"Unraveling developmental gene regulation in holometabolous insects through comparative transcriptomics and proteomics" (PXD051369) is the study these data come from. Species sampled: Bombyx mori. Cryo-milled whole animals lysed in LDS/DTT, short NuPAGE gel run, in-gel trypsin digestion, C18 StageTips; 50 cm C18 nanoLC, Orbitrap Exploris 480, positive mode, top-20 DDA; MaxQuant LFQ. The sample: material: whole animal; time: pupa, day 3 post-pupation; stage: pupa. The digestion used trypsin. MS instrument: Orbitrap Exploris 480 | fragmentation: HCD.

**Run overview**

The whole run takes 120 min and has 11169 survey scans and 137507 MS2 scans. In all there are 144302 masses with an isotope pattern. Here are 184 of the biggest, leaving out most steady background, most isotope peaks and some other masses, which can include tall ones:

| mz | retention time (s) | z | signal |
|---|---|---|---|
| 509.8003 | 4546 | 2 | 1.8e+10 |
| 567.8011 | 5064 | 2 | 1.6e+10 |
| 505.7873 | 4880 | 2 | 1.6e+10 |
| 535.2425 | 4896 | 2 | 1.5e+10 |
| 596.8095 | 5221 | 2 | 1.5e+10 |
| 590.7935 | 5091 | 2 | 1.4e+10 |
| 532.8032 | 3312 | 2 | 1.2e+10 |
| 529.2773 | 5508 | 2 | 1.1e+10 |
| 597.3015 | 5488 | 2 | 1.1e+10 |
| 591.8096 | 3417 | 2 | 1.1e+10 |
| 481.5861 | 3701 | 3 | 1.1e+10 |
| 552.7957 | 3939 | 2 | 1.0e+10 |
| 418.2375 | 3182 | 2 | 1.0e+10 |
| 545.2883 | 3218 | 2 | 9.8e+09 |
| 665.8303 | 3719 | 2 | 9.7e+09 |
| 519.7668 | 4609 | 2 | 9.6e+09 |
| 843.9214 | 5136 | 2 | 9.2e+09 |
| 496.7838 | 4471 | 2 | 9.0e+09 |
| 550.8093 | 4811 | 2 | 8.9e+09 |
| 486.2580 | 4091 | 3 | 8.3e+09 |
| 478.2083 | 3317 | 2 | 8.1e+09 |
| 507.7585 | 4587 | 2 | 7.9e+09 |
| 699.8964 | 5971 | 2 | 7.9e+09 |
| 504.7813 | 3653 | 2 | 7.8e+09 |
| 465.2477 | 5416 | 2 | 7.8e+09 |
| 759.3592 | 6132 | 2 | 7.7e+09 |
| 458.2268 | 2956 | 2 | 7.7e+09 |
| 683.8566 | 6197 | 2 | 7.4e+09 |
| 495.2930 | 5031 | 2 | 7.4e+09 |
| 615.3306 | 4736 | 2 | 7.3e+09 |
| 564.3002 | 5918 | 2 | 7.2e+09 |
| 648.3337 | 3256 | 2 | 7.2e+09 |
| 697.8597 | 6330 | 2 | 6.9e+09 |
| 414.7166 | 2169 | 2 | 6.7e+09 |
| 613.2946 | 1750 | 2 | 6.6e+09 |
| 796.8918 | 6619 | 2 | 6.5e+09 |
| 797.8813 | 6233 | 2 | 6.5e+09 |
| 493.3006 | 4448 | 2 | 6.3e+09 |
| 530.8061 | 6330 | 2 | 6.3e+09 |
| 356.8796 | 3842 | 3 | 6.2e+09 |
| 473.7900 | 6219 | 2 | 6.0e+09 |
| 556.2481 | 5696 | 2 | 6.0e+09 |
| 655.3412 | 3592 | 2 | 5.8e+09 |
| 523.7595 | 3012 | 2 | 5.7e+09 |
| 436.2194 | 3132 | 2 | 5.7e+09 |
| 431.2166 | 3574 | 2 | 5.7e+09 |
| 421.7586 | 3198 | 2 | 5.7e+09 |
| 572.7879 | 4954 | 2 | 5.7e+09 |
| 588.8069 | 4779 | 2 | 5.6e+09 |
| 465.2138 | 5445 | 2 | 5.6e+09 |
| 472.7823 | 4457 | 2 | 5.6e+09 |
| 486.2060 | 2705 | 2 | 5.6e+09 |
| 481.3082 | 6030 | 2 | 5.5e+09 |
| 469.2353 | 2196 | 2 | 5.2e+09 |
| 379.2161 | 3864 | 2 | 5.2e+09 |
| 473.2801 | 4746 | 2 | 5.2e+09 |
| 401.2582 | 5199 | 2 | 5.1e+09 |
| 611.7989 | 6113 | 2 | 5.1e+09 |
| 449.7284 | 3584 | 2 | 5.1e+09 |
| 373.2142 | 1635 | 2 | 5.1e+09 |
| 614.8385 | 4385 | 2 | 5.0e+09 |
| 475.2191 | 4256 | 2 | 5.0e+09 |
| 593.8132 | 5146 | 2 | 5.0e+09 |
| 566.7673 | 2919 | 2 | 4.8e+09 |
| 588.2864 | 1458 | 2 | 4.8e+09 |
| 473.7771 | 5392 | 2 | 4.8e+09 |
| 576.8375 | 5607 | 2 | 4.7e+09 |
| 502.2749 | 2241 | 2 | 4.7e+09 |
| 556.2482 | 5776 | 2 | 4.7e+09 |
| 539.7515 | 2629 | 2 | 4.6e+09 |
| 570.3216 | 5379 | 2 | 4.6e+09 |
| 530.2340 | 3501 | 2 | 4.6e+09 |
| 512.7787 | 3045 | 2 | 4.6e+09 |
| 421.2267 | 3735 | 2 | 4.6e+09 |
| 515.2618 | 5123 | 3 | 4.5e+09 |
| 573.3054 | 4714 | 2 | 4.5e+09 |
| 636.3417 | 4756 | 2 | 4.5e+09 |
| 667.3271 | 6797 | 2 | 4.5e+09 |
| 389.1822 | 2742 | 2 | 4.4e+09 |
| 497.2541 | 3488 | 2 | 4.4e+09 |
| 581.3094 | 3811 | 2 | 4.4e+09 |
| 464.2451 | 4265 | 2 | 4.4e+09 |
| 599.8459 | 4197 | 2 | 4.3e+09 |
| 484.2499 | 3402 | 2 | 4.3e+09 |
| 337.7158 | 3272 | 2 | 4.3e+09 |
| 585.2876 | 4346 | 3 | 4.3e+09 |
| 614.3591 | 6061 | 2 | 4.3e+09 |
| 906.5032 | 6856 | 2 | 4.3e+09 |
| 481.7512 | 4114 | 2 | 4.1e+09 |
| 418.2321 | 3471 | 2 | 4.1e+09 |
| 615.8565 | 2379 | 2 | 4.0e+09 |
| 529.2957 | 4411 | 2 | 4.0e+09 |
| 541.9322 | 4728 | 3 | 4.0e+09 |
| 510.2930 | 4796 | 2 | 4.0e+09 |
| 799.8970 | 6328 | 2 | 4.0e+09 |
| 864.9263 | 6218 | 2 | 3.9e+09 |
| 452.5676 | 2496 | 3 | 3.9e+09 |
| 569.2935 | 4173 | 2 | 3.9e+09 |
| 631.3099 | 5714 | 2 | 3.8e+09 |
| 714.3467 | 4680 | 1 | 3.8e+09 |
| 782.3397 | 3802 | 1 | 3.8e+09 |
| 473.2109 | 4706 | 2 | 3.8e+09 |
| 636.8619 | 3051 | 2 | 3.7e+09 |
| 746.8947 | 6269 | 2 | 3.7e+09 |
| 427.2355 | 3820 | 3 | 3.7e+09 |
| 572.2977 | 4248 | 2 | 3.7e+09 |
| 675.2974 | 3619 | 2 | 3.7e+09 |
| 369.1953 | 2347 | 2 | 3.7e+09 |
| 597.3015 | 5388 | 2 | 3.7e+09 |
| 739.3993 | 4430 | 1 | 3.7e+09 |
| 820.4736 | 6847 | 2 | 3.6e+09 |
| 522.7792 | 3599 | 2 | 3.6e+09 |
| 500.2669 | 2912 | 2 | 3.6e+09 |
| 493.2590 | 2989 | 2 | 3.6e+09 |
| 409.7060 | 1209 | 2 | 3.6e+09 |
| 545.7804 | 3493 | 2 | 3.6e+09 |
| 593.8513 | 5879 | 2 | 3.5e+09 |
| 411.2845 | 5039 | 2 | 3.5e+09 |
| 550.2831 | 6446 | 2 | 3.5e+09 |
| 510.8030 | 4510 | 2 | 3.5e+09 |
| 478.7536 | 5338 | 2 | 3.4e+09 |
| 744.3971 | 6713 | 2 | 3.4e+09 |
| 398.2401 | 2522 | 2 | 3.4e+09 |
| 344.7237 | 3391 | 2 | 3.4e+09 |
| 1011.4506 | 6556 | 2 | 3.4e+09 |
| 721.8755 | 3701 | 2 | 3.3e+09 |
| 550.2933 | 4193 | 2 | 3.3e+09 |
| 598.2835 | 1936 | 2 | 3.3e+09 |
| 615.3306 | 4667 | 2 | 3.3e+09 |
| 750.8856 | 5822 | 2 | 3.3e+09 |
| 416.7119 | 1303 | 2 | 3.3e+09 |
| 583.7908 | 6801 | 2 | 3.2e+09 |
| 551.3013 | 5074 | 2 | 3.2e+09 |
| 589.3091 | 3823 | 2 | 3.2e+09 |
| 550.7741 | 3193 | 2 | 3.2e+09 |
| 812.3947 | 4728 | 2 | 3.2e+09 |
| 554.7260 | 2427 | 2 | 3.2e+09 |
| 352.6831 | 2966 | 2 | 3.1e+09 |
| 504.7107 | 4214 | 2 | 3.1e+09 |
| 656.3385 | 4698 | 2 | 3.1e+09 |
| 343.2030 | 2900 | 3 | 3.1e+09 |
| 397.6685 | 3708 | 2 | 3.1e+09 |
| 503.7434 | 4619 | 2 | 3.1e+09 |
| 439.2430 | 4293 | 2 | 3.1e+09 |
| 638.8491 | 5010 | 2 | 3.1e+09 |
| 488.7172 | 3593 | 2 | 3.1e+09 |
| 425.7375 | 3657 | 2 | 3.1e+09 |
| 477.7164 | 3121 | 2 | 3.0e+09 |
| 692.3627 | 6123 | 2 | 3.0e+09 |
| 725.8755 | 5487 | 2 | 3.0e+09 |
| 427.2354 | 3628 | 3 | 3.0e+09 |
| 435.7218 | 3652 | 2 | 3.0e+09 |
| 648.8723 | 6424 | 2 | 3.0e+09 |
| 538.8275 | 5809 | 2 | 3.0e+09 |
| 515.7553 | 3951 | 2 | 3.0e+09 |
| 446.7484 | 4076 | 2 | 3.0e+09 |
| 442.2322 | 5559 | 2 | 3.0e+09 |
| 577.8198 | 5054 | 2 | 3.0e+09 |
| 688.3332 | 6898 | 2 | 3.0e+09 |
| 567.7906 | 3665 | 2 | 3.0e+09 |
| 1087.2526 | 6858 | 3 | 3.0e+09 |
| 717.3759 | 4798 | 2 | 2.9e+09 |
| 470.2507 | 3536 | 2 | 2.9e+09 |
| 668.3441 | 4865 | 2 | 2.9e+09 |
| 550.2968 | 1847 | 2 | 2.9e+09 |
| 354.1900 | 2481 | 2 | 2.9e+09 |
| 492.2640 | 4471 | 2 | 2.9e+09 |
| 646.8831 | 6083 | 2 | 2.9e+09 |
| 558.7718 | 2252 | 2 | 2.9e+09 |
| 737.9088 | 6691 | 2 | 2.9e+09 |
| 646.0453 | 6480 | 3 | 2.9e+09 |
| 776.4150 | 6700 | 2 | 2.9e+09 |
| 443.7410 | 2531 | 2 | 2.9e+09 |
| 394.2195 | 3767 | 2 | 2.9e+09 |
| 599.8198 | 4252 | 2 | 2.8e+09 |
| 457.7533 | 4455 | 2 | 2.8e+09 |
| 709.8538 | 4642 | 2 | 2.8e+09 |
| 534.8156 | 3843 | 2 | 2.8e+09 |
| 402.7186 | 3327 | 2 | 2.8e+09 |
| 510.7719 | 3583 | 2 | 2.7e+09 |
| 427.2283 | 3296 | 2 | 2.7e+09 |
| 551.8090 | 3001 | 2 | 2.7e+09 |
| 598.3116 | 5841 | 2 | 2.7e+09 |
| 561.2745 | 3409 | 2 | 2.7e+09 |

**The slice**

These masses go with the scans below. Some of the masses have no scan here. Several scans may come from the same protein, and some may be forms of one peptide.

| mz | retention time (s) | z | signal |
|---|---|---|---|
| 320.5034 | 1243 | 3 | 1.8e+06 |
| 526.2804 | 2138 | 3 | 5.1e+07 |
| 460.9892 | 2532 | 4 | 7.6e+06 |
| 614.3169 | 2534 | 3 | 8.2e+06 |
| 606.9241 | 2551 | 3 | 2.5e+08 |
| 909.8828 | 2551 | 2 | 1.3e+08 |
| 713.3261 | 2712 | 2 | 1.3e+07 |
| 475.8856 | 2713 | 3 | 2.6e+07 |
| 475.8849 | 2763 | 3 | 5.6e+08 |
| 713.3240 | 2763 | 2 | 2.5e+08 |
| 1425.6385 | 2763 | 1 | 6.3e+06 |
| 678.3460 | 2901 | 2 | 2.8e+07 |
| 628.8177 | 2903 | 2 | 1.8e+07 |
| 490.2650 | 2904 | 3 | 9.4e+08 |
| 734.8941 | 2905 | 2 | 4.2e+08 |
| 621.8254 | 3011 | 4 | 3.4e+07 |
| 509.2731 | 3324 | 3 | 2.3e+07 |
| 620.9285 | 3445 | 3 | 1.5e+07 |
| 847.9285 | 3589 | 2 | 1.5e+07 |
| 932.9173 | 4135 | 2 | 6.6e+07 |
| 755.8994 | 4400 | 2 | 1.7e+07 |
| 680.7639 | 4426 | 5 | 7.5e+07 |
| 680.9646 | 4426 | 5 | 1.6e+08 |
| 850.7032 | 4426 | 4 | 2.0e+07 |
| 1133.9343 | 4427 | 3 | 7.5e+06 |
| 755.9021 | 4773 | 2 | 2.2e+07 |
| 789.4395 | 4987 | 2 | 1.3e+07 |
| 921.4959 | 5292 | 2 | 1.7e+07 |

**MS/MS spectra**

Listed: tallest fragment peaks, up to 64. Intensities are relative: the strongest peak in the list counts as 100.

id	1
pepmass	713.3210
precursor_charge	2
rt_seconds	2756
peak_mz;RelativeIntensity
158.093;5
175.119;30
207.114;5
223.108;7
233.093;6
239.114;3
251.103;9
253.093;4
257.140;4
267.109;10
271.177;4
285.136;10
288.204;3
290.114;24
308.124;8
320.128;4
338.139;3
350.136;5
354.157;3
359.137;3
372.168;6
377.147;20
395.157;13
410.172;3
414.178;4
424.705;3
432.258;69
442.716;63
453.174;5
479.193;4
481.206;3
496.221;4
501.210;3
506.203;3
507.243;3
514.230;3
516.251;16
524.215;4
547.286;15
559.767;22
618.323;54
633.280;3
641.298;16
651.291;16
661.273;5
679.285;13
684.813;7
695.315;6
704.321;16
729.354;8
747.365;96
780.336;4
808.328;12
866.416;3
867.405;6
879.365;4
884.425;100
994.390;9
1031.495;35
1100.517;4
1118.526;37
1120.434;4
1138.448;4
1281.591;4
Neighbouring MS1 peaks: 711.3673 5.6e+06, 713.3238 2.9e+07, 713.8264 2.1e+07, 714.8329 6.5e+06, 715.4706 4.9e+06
Suggested sequence: GSYSFHEADGSIR, 0.99
Peak assignments:
158.093 y(1)-NH3
175.119 y(1)
223.108 internal-SY-CO
233.093 internal-SY-H2O
239.114 internal-HE-CO
251.103 internal-SY
257.140 internal-FH-CO
267.109 internal-HE
271.177 y(2)-NH3
285.136 internal-FH
288.204 y(2)
290.114 b(3)-H2O
308.124 b(3)
354.157 internal-SFH-H2O
372.168 internal-SFH
377.147 b(4)-H2O
395.157 b(4)
414.178 internal-FHE
432.258 y(4)
442.716 y(8)(2+)
453.174 internal-HEAD
501.210 internal-SFHE
507.243 y(9)-H2O(2+)
516.251 y(9)(2+)
524.215 b(5)-H2O
547.286 y(5)
559.767 y(10)(2+)
618.323 y(6)
641.298 y(11)(2+)
651.291 a(6)
661.273 b(6)-H2O
679.285 b(6)
684.813 y(12)(2+)
704.321 parent-H2O(2+)
729.354 y(7)-H2O
747.365 y(7)
780.336 a(7)
808.328 b(7)
866.416 y(8)-H2O
867.405 y(8)-NH3
879.365 b(8)
884.425 y(8)
994.390 b(9)
1031.495 y(9)
1100.517 y(10)-H2O
1118.526 y(10)
1120.434 b(11)-H2O
1138.448 b(11)
1281.591 y(11)

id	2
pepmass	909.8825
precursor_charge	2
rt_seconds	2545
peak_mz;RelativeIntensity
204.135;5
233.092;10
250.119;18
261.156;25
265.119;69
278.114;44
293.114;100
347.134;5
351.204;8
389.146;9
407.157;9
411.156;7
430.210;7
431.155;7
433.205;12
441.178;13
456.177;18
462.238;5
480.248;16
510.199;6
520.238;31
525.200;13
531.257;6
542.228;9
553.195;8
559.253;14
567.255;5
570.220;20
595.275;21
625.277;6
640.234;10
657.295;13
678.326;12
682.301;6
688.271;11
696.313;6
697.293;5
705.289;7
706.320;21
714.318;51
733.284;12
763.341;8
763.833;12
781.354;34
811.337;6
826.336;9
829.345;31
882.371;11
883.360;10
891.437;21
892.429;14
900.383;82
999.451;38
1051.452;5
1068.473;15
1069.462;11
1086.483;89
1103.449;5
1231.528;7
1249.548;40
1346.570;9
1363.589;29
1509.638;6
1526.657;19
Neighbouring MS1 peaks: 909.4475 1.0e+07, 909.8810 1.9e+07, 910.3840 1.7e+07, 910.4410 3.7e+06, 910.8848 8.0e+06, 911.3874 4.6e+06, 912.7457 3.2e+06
Suggested sequence: YEYNYSVADGHSGDNK, 0.99
Peak assignments:
250.119 internal-YN-CO
261.156 y(2)
265.119 a(2)
278.114 internal-YN
293.114 b(2)
389.146 internal-EYN-H2O
407.157 internal-EYN
433.205 y(4)
441.178 internal-YNY
456.177 b(3)
520.238 y(5)
542.228 a(4)
553.195 b(4)-NH3
570.220 b(4)
625.277 y(12)(2+)
657.295 y(6)
682.301 y(13)(2+)
696.313 y(7)-H2O
697.293 y(7)-NH3
705.289 a(5)
714.318 y(7)
733.284 b(5)
763.833 y(14)(2+)
811.337 y(8)-H2O
829.345 y(8)
882.371 y(9)-H2O
883.360 y(9)-NH3
900.383 y(9)
999.451 y(10)
1068.473 y(11)-H2O
1069.462 y(11)-NH3
1086.483 y(11)
1231.528 y(12)-H2O
1249.548 y(12)
1346.570 y(13)-NH3
1363.589 y(13)
1509.638 y(14)-NH3
1526.657 y(14)

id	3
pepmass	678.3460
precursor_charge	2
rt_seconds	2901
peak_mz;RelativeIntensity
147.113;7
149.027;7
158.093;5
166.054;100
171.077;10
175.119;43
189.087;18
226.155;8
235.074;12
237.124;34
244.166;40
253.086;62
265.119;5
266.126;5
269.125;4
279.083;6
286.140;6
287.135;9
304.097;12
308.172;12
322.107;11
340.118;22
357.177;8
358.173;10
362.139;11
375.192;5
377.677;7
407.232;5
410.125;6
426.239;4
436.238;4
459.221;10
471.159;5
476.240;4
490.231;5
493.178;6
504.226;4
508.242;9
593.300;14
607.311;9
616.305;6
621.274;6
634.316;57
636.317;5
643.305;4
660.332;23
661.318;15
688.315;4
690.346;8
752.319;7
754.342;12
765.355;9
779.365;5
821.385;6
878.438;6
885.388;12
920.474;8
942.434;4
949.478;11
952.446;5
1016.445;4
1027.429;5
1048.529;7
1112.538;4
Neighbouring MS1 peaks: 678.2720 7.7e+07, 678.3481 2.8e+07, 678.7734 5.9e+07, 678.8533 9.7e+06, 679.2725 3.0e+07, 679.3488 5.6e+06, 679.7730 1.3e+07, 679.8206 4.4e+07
Suggested sequence: VAHQAEEIAYPK, 0.90
Peak assignments:
147.113 y(1)
226.155 y(2)-H2O
244.166 y(2)
308.172 b(3)
407.232 y(3)
593.300 y(10)(2+)
636.317 b(6)
765.355 b(7)
878.438 b(8)
920.474 y(8)
949.478 b(9)
1048.529 y(9)
1112.538 b(10)

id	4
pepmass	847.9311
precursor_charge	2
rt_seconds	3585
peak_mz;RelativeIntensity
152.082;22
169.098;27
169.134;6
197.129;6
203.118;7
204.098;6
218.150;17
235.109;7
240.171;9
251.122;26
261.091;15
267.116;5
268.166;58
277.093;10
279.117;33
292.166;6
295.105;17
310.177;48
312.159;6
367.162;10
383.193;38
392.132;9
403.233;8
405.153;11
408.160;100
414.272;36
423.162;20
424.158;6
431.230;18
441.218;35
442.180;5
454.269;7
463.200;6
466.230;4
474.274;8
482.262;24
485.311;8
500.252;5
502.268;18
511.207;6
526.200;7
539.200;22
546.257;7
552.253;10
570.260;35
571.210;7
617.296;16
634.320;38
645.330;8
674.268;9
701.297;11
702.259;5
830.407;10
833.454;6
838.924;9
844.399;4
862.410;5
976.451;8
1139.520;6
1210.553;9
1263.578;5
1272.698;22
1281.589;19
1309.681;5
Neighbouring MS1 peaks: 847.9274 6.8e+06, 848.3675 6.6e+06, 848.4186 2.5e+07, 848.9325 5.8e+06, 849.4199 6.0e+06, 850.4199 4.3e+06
Suggested sequence: [Acetyl]-HDQPQTINYAAPVAK, 0.35; none of these, 0.65
Peak assignments:
152.082 a(1)
218.150 y(2)
268.166 internal-APV
277.093 b(2)-H2O
295.105 b(2)
405.153 b(3)-H2O
414.272 y(4)
423.162 b(3)
485.311 y(5)
570.260 b(9)(2+)
833.454 y(8)
838.924 parent-H2O(2+)
844.399 b(7)-H2O
862.410 b(7)
976.451 b(8)
1139.520 b(9)
1210.553 b(10)
1263.578 b(11)-H2O
1272.698 y(12)
1281.589 b(11)

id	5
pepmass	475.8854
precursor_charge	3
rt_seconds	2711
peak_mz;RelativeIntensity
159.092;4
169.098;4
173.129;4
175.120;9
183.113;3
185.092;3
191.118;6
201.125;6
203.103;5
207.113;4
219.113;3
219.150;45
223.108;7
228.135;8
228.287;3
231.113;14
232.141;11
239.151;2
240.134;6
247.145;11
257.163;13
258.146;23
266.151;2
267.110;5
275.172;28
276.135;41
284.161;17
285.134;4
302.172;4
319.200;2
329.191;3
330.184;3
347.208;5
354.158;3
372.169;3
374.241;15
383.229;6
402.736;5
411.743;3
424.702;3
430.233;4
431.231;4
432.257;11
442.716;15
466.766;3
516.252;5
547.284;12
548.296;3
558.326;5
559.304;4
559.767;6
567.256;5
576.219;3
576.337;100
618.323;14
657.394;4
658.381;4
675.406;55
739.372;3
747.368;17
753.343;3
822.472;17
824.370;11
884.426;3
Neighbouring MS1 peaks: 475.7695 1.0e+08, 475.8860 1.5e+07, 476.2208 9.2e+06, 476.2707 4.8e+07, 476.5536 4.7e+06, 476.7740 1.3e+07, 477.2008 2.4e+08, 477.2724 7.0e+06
Same neutral mass as scan 1, at another charge. Shared peaks include scan 1's y(4), y(5), y(6), y(7), y(8), y(8)(2+), y(9)(2+) and y(10)(2+).
Suggested sequence: GSYSFHEADGSIR, 0.90
Peak assignments:
175.120 y(1)
432.257 y(4)
442.716 y(8)(2+)
516.252 y(9)(2+)
547.284 y(5)
559.767 y(10)(2+)
618.323 y(6)
747.368 y(7)
884.426 y(8)

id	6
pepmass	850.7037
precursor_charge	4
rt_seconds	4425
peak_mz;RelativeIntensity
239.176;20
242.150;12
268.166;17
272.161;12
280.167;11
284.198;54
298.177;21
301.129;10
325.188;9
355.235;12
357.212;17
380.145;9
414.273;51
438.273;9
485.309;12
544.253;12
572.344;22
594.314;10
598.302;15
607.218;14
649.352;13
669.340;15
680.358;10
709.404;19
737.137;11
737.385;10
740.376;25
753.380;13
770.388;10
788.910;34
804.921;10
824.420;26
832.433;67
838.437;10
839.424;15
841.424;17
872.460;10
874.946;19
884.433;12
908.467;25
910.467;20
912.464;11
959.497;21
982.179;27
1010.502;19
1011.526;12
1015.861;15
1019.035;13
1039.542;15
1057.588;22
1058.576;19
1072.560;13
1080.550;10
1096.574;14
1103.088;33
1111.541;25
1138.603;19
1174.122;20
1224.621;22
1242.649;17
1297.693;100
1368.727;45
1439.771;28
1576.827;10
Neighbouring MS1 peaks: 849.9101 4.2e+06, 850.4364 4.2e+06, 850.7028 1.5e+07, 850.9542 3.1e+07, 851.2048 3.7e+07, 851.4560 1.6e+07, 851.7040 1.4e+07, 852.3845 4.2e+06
Suggested sequence: LAVATPVTYHAAPAPVTYHAAPAAVSYHSAPVAK, 0.99
Peak assignments:
242.150 internal-AVA
268.166 internal-APV
272.161 internal-VAT
280.167 internal-TPV-H2O
284.198 b(3)
298.177 internal-TPV
301.129 internal-YH
355.235 b(4)
414.273 y(4)
438.273 b(5)-H2O
485.309 y(5)
572.344 y(6)
598.302 internal-PVTYH
649.352 y(13)(2+)
669.340 internal-PVTYHA
709.404 y(7)
788.910 y(16)(2+)
872.460 y(8)
912.464 y(18)-NH3(2+)
959.497 y(9)
982.179 y(29)(3+)
1015.861 y(30)(3+)
1019.035 y(20)(2+)
1039.542 y(31)(3+)
1058.576 y(10)
1072.560 y(32)(3+)
1103.088 y(22)(2+)
1138.603 y(23)(2+)
1174.122 y(24)(2+)
1242.649 y(25)(2+)
1297.693 y(13)
1368.727 y(14)
1439.771 y(15)
1576.827 y(16)

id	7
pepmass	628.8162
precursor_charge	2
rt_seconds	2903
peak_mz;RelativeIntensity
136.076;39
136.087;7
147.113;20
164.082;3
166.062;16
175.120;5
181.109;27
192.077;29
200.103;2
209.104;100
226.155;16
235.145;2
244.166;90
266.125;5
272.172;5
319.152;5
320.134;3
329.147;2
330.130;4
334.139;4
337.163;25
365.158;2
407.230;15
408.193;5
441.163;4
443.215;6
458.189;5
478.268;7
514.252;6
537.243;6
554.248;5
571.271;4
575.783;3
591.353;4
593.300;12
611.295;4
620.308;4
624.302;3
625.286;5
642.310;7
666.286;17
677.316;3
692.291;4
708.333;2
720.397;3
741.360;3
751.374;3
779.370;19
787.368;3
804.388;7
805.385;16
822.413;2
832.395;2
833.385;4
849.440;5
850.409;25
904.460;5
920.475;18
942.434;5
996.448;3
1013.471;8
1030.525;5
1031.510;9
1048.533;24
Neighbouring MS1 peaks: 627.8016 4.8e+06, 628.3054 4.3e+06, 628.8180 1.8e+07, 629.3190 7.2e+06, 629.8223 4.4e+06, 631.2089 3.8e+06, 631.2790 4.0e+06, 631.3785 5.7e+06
Relative to scan 3, the neutral mass is about 99.06 Da lighter. Recurring here: that scan's y(1), y(2), y(3), y(8), y(9) and y(10)(2+). Moved by the same mass: scan 3's b(7) to 666.286 (b(6) here), b(8) to 779.370 (b(7) here), b(9) to 850.409 (b(8) here), b(10) to 1013.471 (b(9) here).
Suggested sequence: AHQAEEIAYPK, 0.99
Peak assignments:
136.076 immonium Y
147.113 y(1)
181.109 a(2)
200.103 internal-QA
209.104 b(2)
226.155 y(2)-H2O
244.166 y(2)
266.125 internal-HQ
319.152 b(3)-H2O
320.134 b(3)-NH3
329.147 internal-QAE
330.130 internal-AEE
337.163 b(3)
407.230 y(3)
443.215 internal-AEEI
458.189 internal-QAEE
478.268 y(4)
537.243 b(5)
591.353 y(5)
593.300 y(10)(2+)
620.308 parent-NH3(2+)
666.286 b(6)
720.397 y(6)
751.374 a(7)
779.370 b(7)
822.413 a(8)
832.395 b(8)-H2O
833.385 b(8)-NH3
849.440 y(7)
850.409 b(8)
920.475 y(8)
996.448 b(9)-NH3
1013.471 b(9)
1030.525 y(9)-H2O
1031.510 y(9)-NH3
1048.533 y(9)

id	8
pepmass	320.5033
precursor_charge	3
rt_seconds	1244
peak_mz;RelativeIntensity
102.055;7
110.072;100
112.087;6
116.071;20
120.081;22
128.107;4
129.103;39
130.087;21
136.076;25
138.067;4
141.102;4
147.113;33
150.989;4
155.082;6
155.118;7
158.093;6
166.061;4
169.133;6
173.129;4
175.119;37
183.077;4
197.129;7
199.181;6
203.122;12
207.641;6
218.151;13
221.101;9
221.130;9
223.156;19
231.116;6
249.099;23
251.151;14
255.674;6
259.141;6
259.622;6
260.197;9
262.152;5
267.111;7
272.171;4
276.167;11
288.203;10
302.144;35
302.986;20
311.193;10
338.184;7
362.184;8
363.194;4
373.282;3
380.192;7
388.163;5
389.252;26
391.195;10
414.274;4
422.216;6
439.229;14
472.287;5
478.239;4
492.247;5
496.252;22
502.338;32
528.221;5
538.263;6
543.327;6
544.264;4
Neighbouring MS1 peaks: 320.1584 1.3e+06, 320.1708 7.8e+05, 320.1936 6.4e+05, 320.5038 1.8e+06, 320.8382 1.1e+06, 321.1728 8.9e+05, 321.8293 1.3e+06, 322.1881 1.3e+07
Suggested sequence: SYHSAPVAK, 0.50; none of these, 0.50
Peak assignments:
110.072 immonium H
129.103 y(1)-H2O
130.087 y(1)-NH3
136.076 immonium Y
147.113 y(1)
207.641 y(4)(2+)
218.151 y(2)
388.163 b(3)
414.274 y(4)
528.221 b(5)-H2O

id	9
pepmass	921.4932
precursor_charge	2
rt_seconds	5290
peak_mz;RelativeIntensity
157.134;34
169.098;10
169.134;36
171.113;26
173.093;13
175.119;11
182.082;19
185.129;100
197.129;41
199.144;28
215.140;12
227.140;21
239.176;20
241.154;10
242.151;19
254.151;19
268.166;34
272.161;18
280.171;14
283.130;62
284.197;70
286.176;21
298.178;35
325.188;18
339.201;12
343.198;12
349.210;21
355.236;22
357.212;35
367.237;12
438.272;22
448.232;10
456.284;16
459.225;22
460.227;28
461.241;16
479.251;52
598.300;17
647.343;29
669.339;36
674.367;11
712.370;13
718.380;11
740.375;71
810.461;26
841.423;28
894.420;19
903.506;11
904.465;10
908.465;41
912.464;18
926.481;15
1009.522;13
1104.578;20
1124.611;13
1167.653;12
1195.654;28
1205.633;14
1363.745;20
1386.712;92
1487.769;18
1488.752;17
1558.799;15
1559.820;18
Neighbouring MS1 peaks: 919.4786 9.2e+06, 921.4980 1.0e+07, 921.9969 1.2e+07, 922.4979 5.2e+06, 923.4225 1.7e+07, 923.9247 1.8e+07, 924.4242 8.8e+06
Suggested sequence: LAVATPVTYHAAPAPVTY, 0.99
Peak assignments:
157.134 a(2)
169.098 internal-AP
169.134 internal-PV-CO
171.113 internal-AV
173.093 internal-AT
182.082 y(1)
185.129 b(2)
197.129 internal-PV
242.151 internal-AVA
254.151 internal-VAT-H2O
268.166 internal-APV
272.161 internal-VAT
283.130 y(2)
284.197 b(3)
298.178 internal-TPV
343.198 internal-AVAT
355.236 b(4)
438.272 b(5)-H2O
456.284 b(5)
461.241 y(4)-H2O
479.251 y(4)
598.300 internal-PVTYH
647.343 y(6)
669.339 internal-PVTYHA
718.380 y(7)
908.465 y(9)-H2O
926.481 y(9)
1124.611 b(11)
1167.653 a(12)
1195.654 b(12)
1363.745 b(14)
1386.712 y(13)
1487.769 y(14)
1558.799 y(15)

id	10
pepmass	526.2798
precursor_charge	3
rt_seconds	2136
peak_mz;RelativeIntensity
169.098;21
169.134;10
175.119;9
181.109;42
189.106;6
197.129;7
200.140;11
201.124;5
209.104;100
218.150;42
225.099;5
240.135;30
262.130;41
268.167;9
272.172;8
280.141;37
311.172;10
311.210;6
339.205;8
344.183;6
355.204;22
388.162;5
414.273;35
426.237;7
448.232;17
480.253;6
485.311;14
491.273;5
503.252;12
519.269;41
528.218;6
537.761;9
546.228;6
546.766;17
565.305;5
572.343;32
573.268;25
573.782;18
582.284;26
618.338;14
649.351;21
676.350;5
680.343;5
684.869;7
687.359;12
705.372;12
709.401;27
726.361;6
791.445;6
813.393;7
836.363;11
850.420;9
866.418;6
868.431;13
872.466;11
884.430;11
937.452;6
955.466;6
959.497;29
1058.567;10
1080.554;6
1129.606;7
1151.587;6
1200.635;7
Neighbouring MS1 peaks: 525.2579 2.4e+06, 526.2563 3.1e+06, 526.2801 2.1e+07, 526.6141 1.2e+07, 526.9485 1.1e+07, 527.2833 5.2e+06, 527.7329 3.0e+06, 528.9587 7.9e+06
Against scan 6, the neutral mass is about 1822.97 Da lighter. The peaks in common include that scan's y(4), y(5), y(6), y(7), y(8), y(9), y(10) and y(13)(2+).
Suggested sequence: HAAPAAVSYHSAPVAK, 0.99
Peak assignments:
169.098 internal-AP
169.134 internal-PV-CO
181.109 a(2)
197.129 internal-PV
200.140 y(2)-H2O
201.124 y(2)-NH3
209.104 b(2)
218.150 y(2)
225.099 internal-HS
240.135 internal-AAP
262.130 b(3)-H2O
268.167 internal-APV
280.141 b(3)
311.172 internal-AAPA
339.205 internal-PAAV
344.183 b(8)-H2O(2+)
355.204 y(7)(2+)
388.162 internal-SYH
414.273 y(4)
426.237 internal-PAAVS
448.232 b(5)
480.253 y(9)(2+)
485.311 y(5)
491.273 a(6)
503.252 b(10)(2+)
519.269 b(6)
537.761 b(11)-H2O(2+)
546.766 b(11)(2+)
565.305 y(11)(2+)
572.343 y(6)
582.284 b(12)(2+)
618.338 b(7)
649.351 y(13)(2+)
676.350 y(14)-NH3(2+)
680.343 b(14)(2+)
684.869 y(14)(2+)
687.359 b(8)-H2O
705.372 b(8)
709.401 y(7)
850.420 b(9)-H2O
868.431 b(9)
872.466 y(8)
959.497 y(9)
1058.567 y(10)
1129.606 y(11)
1200.635 y(12)

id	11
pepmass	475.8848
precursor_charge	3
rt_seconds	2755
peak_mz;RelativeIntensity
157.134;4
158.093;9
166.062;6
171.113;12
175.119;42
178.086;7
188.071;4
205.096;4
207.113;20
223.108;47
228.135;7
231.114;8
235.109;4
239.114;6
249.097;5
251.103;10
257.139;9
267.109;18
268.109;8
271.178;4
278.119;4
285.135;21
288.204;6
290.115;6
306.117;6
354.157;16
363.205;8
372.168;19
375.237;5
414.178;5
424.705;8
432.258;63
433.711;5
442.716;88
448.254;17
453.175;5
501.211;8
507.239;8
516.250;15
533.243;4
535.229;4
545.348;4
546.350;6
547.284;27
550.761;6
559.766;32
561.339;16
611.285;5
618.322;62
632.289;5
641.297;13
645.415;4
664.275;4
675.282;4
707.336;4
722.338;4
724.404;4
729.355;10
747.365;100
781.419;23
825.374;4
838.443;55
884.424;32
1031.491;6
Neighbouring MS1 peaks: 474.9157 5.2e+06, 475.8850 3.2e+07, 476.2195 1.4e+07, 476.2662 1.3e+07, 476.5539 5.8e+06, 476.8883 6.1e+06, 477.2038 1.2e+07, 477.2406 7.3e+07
The same precursor as scan 5. Recurring here: scan 5's y(4), y(5), y(6), y(7), y(8), y(8)(2+), y(9)(2+) and y(10)(2+).
Suggested sequence: GSYSFHEADGSIR, 0.99
Peak assignments:
158.093 y(1)-NH3
175.119 y(1)
207.113 internal-SF-CO
223.108 internal-SY-CO
235.109 internal-SF
239.114 internal-HE-CO
249.097 internal-HE-H2O
251.103 internal-SY
257.139 internal-FH-CO
267.109 internal-HE
271.178 y(2)-NH3
285.135 internal-FH
288.204 y(2)
290.115 b(3)-H2O
354.157 internal-SFH-H2O
372.168 internal-SFH
375.237 y(3)
414.178 internal-FHE
432.258 y(4)
433.711 y(8)-H2O(2+)
442.716 y(8)(2+)
453.175 internal-HEAD
501.211 internal-SFHE
516.250 y(9)(2+)
535.229 internal-YSFH
547.284 y(5)
550.761 y(10)-H2O(2+)
559.766 y(10)(2+)
618.322 y(6)
632.289 y(11)-H2O(2+)
641.297 y(11)(2+)
729.355 y(7)-H2O
747.365 y(7)
884.424 y(8)
1031.491 y(9)
Probable second peptide in the scan: IGGYIATTR (2+), giving b(2) 171.113, b(3) 228.135, y(4) 448.254, y(5) 561.339, y(6) 724.404, y(7) 781.419, y(8) 838.443

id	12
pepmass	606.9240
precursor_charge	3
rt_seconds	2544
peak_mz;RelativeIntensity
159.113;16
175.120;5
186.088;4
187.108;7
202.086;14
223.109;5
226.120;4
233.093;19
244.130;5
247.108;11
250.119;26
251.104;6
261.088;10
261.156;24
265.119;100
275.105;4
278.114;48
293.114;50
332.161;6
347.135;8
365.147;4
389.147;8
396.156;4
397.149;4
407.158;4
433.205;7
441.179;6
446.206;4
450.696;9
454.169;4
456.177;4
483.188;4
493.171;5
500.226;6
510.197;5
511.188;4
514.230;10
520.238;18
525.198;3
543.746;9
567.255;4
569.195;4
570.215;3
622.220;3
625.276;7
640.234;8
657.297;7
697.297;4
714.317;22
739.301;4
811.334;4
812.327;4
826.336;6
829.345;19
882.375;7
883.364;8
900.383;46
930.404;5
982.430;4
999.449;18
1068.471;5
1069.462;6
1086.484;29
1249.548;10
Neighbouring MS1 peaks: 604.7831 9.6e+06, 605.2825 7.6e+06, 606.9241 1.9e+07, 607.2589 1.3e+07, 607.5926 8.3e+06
The same neutral mass as scan 2, in a different charge state and at about the same time. Shared peaks include that scan's y(6), y(7), y(8), y(9), y(10), y(11), y(12) and y(12)(2+).
Suggested sequence: YEYNYSVADGHSGDNK, 0.99
Peak assignments:
159.113 internal-SV-CO
187.108 internal-SV
223.109 internal-YS-CO
233.093 internal-YS-H2O
244.130 y(2)-NH3
250.119 internal-YN-CO
251.104 internal-YS
261.156 y(2)
265.119 a(2)
275.105 b(2)-H2O
278.114 internal-YN
293.114 b(2)
347.135 internal-NYS-H2O
365.147 internal-NYS
389.147 internal-EYN-H2O
397.149 internal-DGHS
407.158 internal-EYN
433.205 y(4)
441.179 internal-YNY
450.696 y(9)(2+)
456.177 b(3)
500.226 y(10)(2+)
520.238 y(5)
543.746 y(11)(2+)
570.215 b(4)
625.276 y(12)(2+)
657.297 y(6)
697.297 y(7)-NH3
714.317 y(7)
811.334 y(8)-H2O
829.345 y(8)
882.375 y(9)-H2O
883.364 y(9)-NH3
900.383 y(9)
982.430 y(10)-NH3
999.449 y(10)
1068.471 y(11)-H2O
1069.462 y(11)-NH3
1086.484 y(11)
1249.548 y(12)

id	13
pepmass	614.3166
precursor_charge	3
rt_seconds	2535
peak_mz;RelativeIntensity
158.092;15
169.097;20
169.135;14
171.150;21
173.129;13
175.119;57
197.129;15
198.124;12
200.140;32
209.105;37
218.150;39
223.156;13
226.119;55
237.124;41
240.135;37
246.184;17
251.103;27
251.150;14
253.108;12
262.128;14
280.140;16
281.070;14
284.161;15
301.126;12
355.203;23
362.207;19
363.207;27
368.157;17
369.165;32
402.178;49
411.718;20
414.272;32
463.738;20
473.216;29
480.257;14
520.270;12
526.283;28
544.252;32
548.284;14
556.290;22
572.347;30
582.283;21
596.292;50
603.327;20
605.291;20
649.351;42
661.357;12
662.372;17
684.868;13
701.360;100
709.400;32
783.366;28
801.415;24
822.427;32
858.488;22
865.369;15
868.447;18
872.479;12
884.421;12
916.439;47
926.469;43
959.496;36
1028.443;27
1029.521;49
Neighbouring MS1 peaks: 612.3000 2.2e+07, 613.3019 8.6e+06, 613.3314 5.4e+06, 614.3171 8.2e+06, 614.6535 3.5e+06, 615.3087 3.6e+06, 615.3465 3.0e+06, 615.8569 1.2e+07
Against scan 10, the neutral mass is about 264.11 Da heavier. Shared peaks include scan 10's y(4), y(6), y(7), y(7)(2+), y(9), y(9)(2+), y(13)(2+) and y(14)(2+). Moved by the same mass: that scan's b(2) to 473.216 (b(4) here), b(3) to 544.252 (b(5) here).
Suggested sequence: TYHAAPAAVSYHSAPVAK, 0.99
Peak assignments:
200.140 y(2)-H2O
218.150 y(2)
237.124 a(2)
240.135 internal-AAP
280.140 internal-HAA
355.203 y(7)(2+)
402.178 b(3)
414.272 y(4)
473.216 b(4)
480.257 y(9)(2+)
526.283 y(16)(3+)
544.252 b(5)
572.347 y(6)
649.351 y(13)(2+)
684.868 y(14)(2+)
709.400 y(7)
959.496 y(9)

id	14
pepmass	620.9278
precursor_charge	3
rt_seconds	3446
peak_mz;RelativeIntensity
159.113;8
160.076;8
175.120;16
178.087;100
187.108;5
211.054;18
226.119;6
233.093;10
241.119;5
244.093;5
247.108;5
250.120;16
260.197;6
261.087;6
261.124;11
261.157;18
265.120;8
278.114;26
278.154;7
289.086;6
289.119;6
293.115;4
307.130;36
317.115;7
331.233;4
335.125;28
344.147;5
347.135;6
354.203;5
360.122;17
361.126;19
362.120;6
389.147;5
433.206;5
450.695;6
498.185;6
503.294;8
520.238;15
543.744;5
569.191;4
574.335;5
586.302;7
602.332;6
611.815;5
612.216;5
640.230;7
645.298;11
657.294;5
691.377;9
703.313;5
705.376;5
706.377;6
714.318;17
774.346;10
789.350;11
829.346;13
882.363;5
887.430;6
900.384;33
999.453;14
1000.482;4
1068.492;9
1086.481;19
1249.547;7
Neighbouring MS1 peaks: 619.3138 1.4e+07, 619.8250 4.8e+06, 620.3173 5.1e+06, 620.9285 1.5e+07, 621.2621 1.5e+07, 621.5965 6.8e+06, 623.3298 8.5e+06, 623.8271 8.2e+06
Relative to scan 2, the neutral mass is about 42.01 Da heavier. Recurring here: that scan's y(5), y(6), y(7), y(8), y(9), y(10), y(11) and y(12). Shifted by that mass: that scan's b(2) to 335.125, b(3) to 498.185.
Suggested sequence: [Acetyl]-YEYNYSVADGHSGDNK, 0.80; none of these, 0.20
Peak assignments:
159.113 internal-SV-CO
178.087 a(1)
187.108 internal-SV
244.093 internal-ADG
250.120 internal-YN-CO
261.157 y(2)
265.120 internal-EY-CO
278.114 internal-YN
293.115 internal-EY
307.130 a(2)
317.115 b(2)-H2O
335.125 b(2)
433.206 y(4)
450.695 y(9)(2+)
498.185 b(3)
520.238 y(5)
543.744 y(11)(2+)
657.294 y(6)
714.318 y(7)
829.346 y(8)
900.384 y(9)
999.453 y(10)
1086.481 y(11)
1249.547 y(12)

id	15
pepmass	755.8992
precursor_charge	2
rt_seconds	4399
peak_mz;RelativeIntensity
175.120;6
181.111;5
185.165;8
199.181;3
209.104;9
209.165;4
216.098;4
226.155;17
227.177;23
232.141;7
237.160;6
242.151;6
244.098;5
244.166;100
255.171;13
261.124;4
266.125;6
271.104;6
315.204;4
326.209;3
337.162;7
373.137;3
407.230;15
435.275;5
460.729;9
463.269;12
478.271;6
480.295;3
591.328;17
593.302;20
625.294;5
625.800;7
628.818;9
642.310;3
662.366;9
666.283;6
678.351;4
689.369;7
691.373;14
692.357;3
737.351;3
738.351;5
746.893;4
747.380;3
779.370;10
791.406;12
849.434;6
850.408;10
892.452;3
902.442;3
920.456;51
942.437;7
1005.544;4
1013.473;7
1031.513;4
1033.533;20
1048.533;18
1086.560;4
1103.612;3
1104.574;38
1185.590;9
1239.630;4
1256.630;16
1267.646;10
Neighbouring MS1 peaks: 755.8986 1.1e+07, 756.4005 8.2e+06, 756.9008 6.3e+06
Relative to scan 3, this peptide measures about 155.11 Da heavier. Recurring here: that scan's y(2), y(3), y(9) and y(10)(2+). Shifted by that mass: scan 3's b(3) to 463.269 (b(4) here), b(6) to 791.406 (b(7) here), b(7) to 920.456 (b(8) here), b(8) to 1033.533 (b(9) here), b(9) to 1104.574 (b(10) here).
Suggested sequence: [Acetyl]-IVAHQAEEIAYPK, 0.80; none of these, 0.20
Peak assignments:
209.104 internal-AH
226.155 y(2)-H2O
227.177 a(2)
237.160 b(2)-H2O
244.166 y(2)
255.171 b(2)
261.124 internal-YP
266.125 internal-HQ
326.209 b(3)
337.162 internal-AHQ
407.230 y(3)
435.275 a(4)
460.729 b(8)(2+)
463.269 b(4)
478.271 y(4)
591.328 b(5)
593.302 y(10)(2+)
625.800 b(11)-NH3(2+)
628.818 y(11)(2+)
662.366 b(6)
678.351 y(12)(2+)
746.893 parent-H2O(2+)
747.380 parent-NH3(2+)
791.406 b(7)
849.434 y(7)
892.452 a(8)
902.442 b(8)-H2O
920.456 b(8)
1005.544 a(9)
1031.513 y(9)-NH3
1033.533 b(9)
1048.533 y(9)
1086.560 b(10)-H2O
1104.574 b(10)
1185.590 y(10)
1256.630 y(11)
1267.646 b(11)

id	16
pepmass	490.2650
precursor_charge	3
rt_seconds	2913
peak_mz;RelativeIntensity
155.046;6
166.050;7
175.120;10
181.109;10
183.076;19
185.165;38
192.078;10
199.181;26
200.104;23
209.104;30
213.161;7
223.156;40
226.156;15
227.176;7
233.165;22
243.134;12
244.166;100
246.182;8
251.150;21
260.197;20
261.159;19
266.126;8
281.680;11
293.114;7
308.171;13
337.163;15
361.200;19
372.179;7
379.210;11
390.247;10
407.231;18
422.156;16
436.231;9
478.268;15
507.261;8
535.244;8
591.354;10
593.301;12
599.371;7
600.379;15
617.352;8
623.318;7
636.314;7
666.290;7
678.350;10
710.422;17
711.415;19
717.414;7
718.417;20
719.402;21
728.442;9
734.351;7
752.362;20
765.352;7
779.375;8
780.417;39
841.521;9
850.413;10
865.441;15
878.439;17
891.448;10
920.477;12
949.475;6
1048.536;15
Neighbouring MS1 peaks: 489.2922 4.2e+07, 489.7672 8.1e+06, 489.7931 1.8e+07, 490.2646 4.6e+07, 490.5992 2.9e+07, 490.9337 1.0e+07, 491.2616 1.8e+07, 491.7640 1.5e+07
Against scan 3, this peptide measures about 113.10 Da heavier. Recurring here: scan 3's y(2), y(3), y(8), y(9) and y(10)(2+). Shifted by that mass: scan 3's b(7) to 878.439 (b(8) here).
Suggested sequence: IVAHQAEEIAYPK, 0.99
Peak assignments:
185.165 a(2)
213.161 b(2)
226.156 y(2)-H2O
244.166 y(2)
308.171 internal-VAH
337.163 internal-AHQ
372.179 internal-EEI
407.231 y(3)
436.231 internal-VAHQ
478.268 y(4)
591.354 y(5)
593.301 y(10)(2+)
678.350 y(12)(2+)
878.439 b(8)
920.477 y(8)
1048.536 y(9)

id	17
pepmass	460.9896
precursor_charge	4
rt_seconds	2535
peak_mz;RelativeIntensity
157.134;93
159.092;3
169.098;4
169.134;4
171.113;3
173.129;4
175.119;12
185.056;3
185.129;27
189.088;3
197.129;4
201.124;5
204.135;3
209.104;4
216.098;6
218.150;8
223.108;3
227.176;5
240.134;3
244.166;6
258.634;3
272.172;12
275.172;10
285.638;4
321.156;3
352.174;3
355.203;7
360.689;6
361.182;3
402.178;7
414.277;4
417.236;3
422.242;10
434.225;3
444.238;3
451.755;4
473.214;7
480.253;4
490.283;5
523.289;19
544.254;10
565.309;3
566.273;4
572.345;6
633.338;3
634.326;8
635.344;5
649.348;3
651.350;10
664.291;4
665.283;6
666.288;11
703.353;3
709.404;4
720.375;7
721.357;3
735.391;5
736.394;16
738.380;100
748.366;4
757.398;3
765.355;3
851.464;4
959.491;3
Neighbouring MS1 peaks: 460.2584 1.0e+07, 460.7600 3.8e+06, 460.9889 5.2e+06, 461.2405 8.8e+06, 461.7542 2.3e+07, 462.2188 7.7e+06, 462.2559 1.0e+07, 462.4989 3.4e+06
Same neutral mass as scan 13, in a different charge state and at about the same time. Shared peaks include that scan's y(2), y(4), y(6), y(7), y(7)(2+), y(9), y(9)(2+) and y(13)(2+).
Suggested sequence: TYHAAPAAVSYHSAPVAK, 0.99
Peak assignments:
201.124 y(2)-NH3
218.150 y(2)
321.156 b(6)(2+)
355.203 y(7)(2+)
402.178 b(3)
414.277 y(4)
473.214 b(4)
480.253 y(9)(2+)
544.254 b(5)
565.309 y(11)(2+)
572.345 y(6)
649.348 y(13)(2+)
709.404 y(7)
720.375 y(15)(2+)
959.491 y(9)

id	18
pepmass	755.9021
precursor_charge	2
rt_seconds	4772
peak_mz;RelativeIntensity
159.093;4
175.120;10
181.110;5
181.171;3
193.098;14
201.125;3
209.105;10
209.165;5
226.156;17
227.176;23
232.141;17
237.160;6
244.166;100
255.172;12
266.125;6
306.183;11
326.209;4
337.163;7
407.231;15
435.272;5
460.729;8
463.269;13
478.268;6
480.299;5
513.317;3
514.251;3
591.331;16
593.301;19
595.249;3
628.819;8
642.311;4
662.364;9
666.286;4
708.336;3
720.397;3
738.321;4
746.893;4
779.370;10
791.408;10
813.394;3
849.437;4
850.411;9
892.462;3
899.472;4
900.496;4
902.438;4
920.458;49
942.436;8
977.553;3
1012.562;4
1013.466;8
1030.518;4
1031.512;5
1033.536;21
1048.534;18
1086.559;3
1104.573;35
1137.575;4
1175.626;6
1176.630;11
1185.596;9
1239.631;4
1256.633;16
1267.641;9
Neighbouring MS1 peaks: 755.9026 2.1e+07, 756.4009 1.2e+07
Against scan 16, the neutral mass is about 42.02 Da heavier. The peaks in common include scan 16's y(2), y(3), y(4), y(9) and y(10)(2+). Moved by the same mass: that scan's b(2) to 255.172, b(8) to 920.458.
Suggested sequence: [Acetyl]-IVAHQAEEIAYPK, 0.80; none of these, 0.20
Peak assignments:
181.110 internal-AH-CO
209.105 internal-AH
226.156 y(2)-H2O
227.176 a(2)
237.160 b(2)-H2O
244.166 y(2)
255.172 b(2)
266.125 internal-HQ
326.209 b(3)
337.163 internal-AHQ
407.231 y(3)
435.272 a(4)
460.729 b(8)(2+)
463.269 b(4)
478.268 y(4)
591.331 b(5)
593.301 y(10)(2+)
628.819 y(11)(2+)
662.364 b(6)
720.397 y(6)
746.893 parent-H2O(2+)
791.408 b(7)
849.437 y(7)
892.462 a(8)
902.438 b(8)-H2O
920.458 b(8)
1030.518 y(9)-H2O
1031.512 y(9)-NH3
1033.536 b(9)
1048.534 y(9)
1086.559 b(10)-H2O
1104.573 b(10)
1185.596 y(10)
1256.633 y(11)
1267.641 b(11)

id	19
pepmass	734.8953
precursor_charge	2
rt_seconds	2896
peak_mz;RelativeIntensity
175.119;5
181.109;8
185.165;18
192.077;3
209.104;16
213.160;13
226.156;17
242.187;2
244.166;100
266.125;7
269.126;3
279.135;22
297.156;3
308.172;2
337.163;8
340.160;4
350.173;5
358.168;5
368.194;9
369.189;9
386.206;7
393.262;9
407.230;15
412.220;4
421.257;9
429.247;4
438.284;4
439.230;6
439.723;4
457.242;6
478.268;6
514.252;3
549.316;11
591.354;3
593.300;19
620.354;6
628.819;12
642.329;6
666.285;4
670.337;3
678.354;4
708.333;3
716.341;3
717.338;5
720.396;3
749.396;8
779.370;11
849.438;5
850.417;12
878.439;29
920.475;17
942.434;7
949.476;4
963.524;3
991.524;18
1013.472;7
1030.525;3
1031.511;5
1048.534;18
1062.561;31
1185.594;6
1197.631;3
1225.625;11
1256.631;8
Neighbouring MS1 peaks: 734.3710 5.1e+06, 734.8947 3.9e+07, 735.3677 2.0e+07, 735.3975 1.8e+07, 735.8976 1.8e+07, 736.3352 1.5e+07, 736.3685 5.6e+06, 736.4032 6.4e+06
The same neutral mass as scan 16, in a different charge state and at about the same time. The peaks in common include scan 16's y(2), y(3), y(4), y(5), y(8), y(9), y(10)(2+) and y(12)(2+).
Suggested sequence: IVAHQAEEIAYPK, 0.99
Peak assignments:
181.109 internal-AH-CO
185.165 a(2)
209.104 internal-AH
213.160 b(2)
226.156 y(2)-H2O
244.166 y(2)
266.125 internal-HQ
308.172 internal-VAH
337.163 internal-AHQ
393.262 a(4)
407.230 y(3)
421.257 b(4)
439.723 b(8)(2+)
478.268 y(4)
549.316 b(5)
591.354 y(5)
593.300 y(10)(2+)
620.354 b(6)
628.819 y(11)(2+)
678.354 y(12)(2+)
720.396 y(6)
749.396 b(7)
849.438 y(7)
878.439 b(8)
920.475 y(8)
963.524 a(9)
991.524 b(9)
1030.525 y(9)-H2O
1031.511 y(9)-NH3
1048.534 y(9)
1062.561 b(10)
1185.594 y(10)
1197.631 a(11)
1225.625 b(11)
1256.631 y(11)

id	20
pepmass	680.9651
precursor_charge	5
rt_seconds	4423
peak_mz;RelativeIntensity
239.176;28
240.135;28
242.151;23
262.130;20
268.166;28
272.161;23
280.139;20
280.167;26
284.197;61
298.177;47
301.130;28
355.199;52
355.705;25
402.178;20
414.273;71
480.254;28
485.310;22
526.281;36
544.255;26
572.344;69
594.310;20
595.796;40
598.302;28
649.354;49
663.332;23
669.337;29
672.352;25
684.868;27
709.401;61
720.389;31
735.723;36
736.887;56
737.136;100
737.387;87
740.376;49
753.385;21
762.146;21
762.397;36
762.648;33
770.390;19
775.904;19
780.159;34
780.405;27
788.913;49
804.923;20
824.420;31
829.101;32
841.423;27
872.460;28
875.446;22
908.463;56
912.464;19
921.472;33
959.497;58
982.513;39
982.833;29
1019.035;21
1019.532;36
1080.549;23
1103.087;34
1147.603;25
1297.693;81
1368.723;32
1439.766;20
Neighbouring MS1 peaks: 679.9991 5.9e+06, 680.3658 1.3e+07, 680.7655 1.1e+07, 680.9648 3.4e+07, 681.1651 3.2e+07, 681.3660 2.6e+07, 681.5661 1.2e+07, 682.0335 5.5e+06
Suggested sequence: LAVATPVTYHAAPAPVTYHAAPAAVSYHSAPVAK isolated at M+1, 0.90
Peak assignments:
240.135 internal-AAP
242.151 internal-AVA
268.166 internal-APV
272.161 internal-VAT
280.139 internal-HAA
280.167 internal-TPV-H2O
284.197 b(3)
298.177 internal-TPV
301.130 internal-YH
355.199 internal-SAPV
402.178 internal-TYH
414.273 y(4)
480.254 y(9)(2+)
485.310 y(5)
526.281 y(16)(3+)
572.344 y(6)
598.302 internal-PVTYH
649.354 y(13)(2+)
669.337 internal-PVTYHA
684.868 y(14)(2+)
709.401 y(7)
720.389 y(15)(2+)
735.723 y(22)(3+)
780.405 y(16)-NH3(2+)
788.913 y(16)(2+)
872.460 y(8)
912.464 y(18)-NH3(2+)
959.497 y(9)
1019.035 y(20)(2+)
1019.532 y(20)(2+)+i
1103.087 y(22)(2+)
1297.693 y(13)
1368.723 y(14)
1439.766 y(15)

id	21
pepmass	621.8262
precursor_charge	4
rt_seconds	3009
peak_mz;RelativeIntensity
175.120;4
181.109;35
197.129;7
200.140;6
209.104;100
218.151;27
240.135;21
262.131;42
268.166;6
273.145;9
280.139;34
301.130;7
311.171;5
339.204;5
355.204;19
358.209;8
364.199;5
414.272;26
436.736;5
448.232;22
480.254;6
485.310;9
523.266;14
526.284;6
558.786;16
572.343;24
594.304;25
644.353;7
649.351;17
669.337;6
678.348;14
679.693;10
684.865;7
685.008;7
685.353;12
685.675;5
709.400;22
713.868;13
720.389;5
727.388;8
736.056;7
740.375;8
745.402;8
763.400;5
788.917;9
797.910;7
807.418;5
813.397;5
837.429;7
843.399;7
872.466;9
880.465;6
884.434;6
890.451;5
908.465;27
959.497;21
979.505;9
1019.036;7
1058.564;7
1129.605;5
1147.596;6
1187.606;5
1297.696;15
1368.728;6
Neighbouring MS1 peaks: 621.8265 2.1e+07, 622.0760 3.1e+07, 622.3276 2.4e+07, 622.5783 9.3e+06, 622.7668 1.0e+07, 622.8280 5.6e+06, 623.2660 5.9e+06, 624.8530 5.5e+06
Compared with scan 17, the neutral mass is about 643.35 Da heavier. Shared peaks include scan 17's y(4), y(6), y(7), y(7)(2+), y(9), y(9)(2+), y(13)(2+) and y(15)(2+). Moved by the same mass: scan 17's b(5) to 1187.606 (b(12) here).
Suggested sequence: HAAPAPVTYHAAPAAVSYHSAPVAK, 0.99
Peak assignments:
181.109 a(2)
197.129 internal-PV
200.140 y(2)-H2O
209.104 b(2)
218.151 y(2)
240.135 internal-AAP
262.131 b(3)-H2O
268.166 internal-APV
273.145 b(6)(2+)
280.139 b(3)
301.130 internal-YH
311.171 internal-AAPA
339.204 internal-PAAV
355.204 y(7)(2+)
364.199 b(8)-H2O(2+)
414.272 y(4)
436.736 y(8)(2+)
448.232 b(5)
480.254 y(9)(2+)
485.310 y(5)
523.266 b(10)(2+)
526.284 y(16)(3+)
558.786 b(11)(2+)
572.343 y(6)
594.304 b(12)(2+)
644.353 b(7)
649.351 y(13)(2+)
669.337 b(14)-H2O(2+)
678.348 b(14)(2+)
679.693 y(20)(3+)
684.865 y(14)(2+)
709.400 y(7)
713.868 b(15)(2+)
720.389 y(15)(2+)
727.388 b(8)-H2O
745.402 b(8)
763.400 b(16)(2+)
788.917 y(16)(2+)
797.910 b(17)-H2O(2+)
872.466 y(8)
880.465 a(9)
890.451 b(9)-H2O
908.465 b(9)
959.497 y(9)
1019.036 y(20)(2+)
1058.564 y(10)
1129.605 y(11)
1187.606 b(12)
1297.696 y(13)
1368.728 y(14)

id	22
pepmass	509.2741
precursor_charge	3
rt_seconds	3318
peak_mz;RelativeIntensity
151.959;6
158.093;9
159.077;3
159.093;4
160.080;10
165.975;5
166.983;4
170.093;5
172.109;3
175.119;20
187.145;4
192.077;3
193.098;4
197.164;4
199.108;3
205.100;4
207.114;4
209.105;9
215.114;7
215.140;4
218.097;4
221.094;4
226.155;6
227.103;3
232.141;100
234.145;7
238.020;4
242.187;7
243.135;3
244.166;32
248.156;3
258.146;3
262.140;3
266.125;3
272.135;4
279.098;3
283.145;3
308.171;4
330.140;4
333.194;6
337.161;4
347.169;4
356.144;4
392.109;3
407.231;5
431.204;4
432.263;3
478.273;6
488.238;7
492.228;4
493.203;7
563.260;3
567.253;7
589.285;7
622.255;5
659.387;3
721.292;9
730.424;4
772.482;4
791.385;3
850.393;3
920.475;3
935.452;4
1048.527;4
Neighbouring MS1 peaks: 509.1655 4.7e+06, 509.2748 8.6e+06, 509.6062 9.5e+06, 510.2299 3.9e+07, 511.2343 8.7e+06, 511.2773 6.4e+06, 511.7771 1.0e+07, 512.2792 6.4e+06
Suggested sequence: [Carbamidomethyl]-IVAHQAEEIAYPK, 0.25; IVAH[Carbamidomethyl]QAEEIAYPK, 0.15; none of these, 0.60
The doubt is over which residue is modified.
Peak assignments under the best match:
226.155 y(2)-H2O
242.187 a(2)
244.166 y(2)
407.231 y(3)
478.273 b(4)
920.475 y(8)
935.452 b(8)
1048.527 b(9)

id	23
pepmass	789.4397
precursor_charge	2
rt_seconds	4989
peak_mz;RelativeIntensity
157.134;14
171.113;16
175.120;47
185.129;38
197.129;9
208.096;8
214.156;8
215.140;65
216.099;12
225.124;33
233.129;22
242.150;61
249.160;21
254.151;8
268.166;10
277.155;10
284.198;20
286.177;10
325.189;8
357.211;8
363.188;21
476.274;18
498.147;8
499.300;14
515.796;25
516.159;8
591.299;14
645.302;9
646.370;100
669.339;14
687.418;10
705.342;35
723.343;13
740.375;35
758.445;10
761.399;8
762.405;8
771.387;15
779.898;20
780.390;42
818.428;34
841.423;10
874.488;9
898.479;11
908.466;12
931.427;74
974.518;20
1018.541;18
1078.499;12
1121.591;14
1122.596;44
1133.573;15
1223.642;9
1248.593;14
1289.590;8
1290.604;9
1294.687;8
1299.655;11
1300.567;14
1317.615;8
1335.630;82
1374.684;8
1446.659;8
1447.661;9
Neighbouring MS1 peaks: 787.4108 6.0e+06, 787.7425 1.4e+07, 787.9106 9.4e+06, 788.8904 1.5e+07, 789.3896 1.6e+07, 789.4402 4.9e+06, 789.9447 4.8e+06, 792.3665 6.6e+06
Relative to scan 9, this peptide measures about 264.11 Da lighter. Recurring here: scan 9's b(2) and b(3). Moved by the same mass: scan 9's y(4) to 215.140 (y(2) here), y(13) to 1122.596 (y(11) here), y(14) to 1223.642 (y(12) here), y(15) to 1294.687 (y(13) here).
Suggested sequence: LAVATPVTYHAAPAPV, 0.90
Peak assignments:
157.134 a(2)
185.129 b(2)
197.129 y(2)-H2O
215.140 y(2)
268.166 y(3)-H2O
284.198 b(3)
286.177 y(3)
908.466 y(9)-H2O
1122.596 y(11)
1223.642 y(12)
1294.687 y(13)

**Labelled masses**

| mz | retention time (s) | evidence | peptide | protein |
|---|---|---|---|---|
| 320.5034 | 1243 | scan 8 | SYHSAPVAK (uncertain) | BmorCPR95, if the peptide is right |
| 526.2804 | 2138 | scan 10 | HAAPAAVSYHSAPVAK | BmorCPR95 |
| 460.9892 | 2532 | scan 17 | TYHAAPAAVSYHSAPVAK | BmorCPR95 |
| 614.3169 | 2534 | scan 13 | TYHAAPAAVSYHSAPVAK | BmorCPR95 |
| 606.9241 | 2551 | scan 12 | YEYNYSVADGHSGDNK | BmorCPR95 |
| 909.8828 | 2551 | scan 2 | YEYNYSVADGHSGDNK | BmorCPR95 |
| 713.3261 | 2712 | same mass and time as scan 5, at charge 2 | GSYSFHEADGSIR | BmorCPR95 |
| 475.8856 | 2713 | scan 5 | GSYSFHEADGSIR | BmorCPR95 |
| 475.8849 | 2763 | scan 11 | GSYSFHEADGSIR | BmorCPR95 |
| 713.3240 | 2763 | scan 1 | GSYSFHEADGSIR | BmorCPR95 |
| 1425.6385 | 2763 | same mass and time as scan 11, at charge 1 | GSYSFHEADGSIR | BmorCPR95 |
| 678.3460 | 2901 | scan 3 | VAHQAEEIAYPK | BmorCPR95 |
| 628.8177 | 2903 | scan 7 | AHQAEEIAYPK | BmorCPR95 |
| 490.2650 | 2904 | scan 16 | IVAHQAEEIAYPK | BmorCPR95 |
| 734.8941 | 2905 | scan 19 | IVAHQAEEIAYPK | BmorCPR95 |
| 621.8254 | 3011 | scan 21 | HAAPAPVTYHAAPAAVSYHSAPVAK | BmorCPR95 |
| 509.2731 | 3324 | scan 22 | [Carbamidomethyl]-IVAHQAEEIAYPK (only a guess) | BmorCPR95, if the peptide is right |
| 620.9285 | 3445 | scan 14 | [Acetyl]-YEYNYSVADGHSGDNK (uncertain) | BmorCPR95, if the peptide is right |
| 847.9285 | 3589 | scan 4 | [Acetyl]-HDQPQTINYAAPVAK (only a guess) | BmorCPR95, if the peptide is right |
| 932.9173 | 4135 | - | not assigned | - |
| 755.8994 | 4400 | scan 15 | [Acetyl]-IVAHQAEEIAYPK (uncertain) | BmorCPR95, if the peptide is right |
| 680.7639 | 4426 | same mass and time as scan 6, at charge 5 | LAVATPVTYHAAPAPVTYHAAPAAVSYHSAPVAK | BmorCPR95 |
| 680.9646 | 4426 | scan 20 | LAVATPVTYHAAPAPVTYHAAPAAVSYHSAPVAK isolated at M+1 | BmorCPR95 |
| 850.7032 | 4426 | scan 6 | LAVATPVTYHAAPAPVTYHAAPAAVSYHSAPVAK | BmorCPR95 |
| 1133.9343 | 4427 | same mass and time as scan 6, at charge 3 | LAVATPVTYHAAPAPVTYHAAPAAVSYHSAPVAK | BmorCPR95 |
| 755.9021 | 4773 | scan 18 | [Acetyl]-IVAHQAEEIAYPK (uncertain) | BmorCPR95, if the peptide is right |
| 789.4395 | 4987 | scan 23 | LAVATPVTYHAAPAPV | BmorCPR95 |
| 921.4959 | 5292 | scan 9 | LAVATPVTYHAAPAPVTY | BmorCPR95 |

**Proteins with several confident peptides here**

- Scans 1, 2, 3, 5, 6, 7, 9, 10, 11, 12, 13, 16, 17, 19, 20, 21 and 23: 11 peptides of Putative cuticle protein (BmorCPR95, C0H6T7). These scans cover residues 106-168 and 181-193 of its 232 residues. Scans 4, 8, 14, 15, 18 and 22 may belong here too.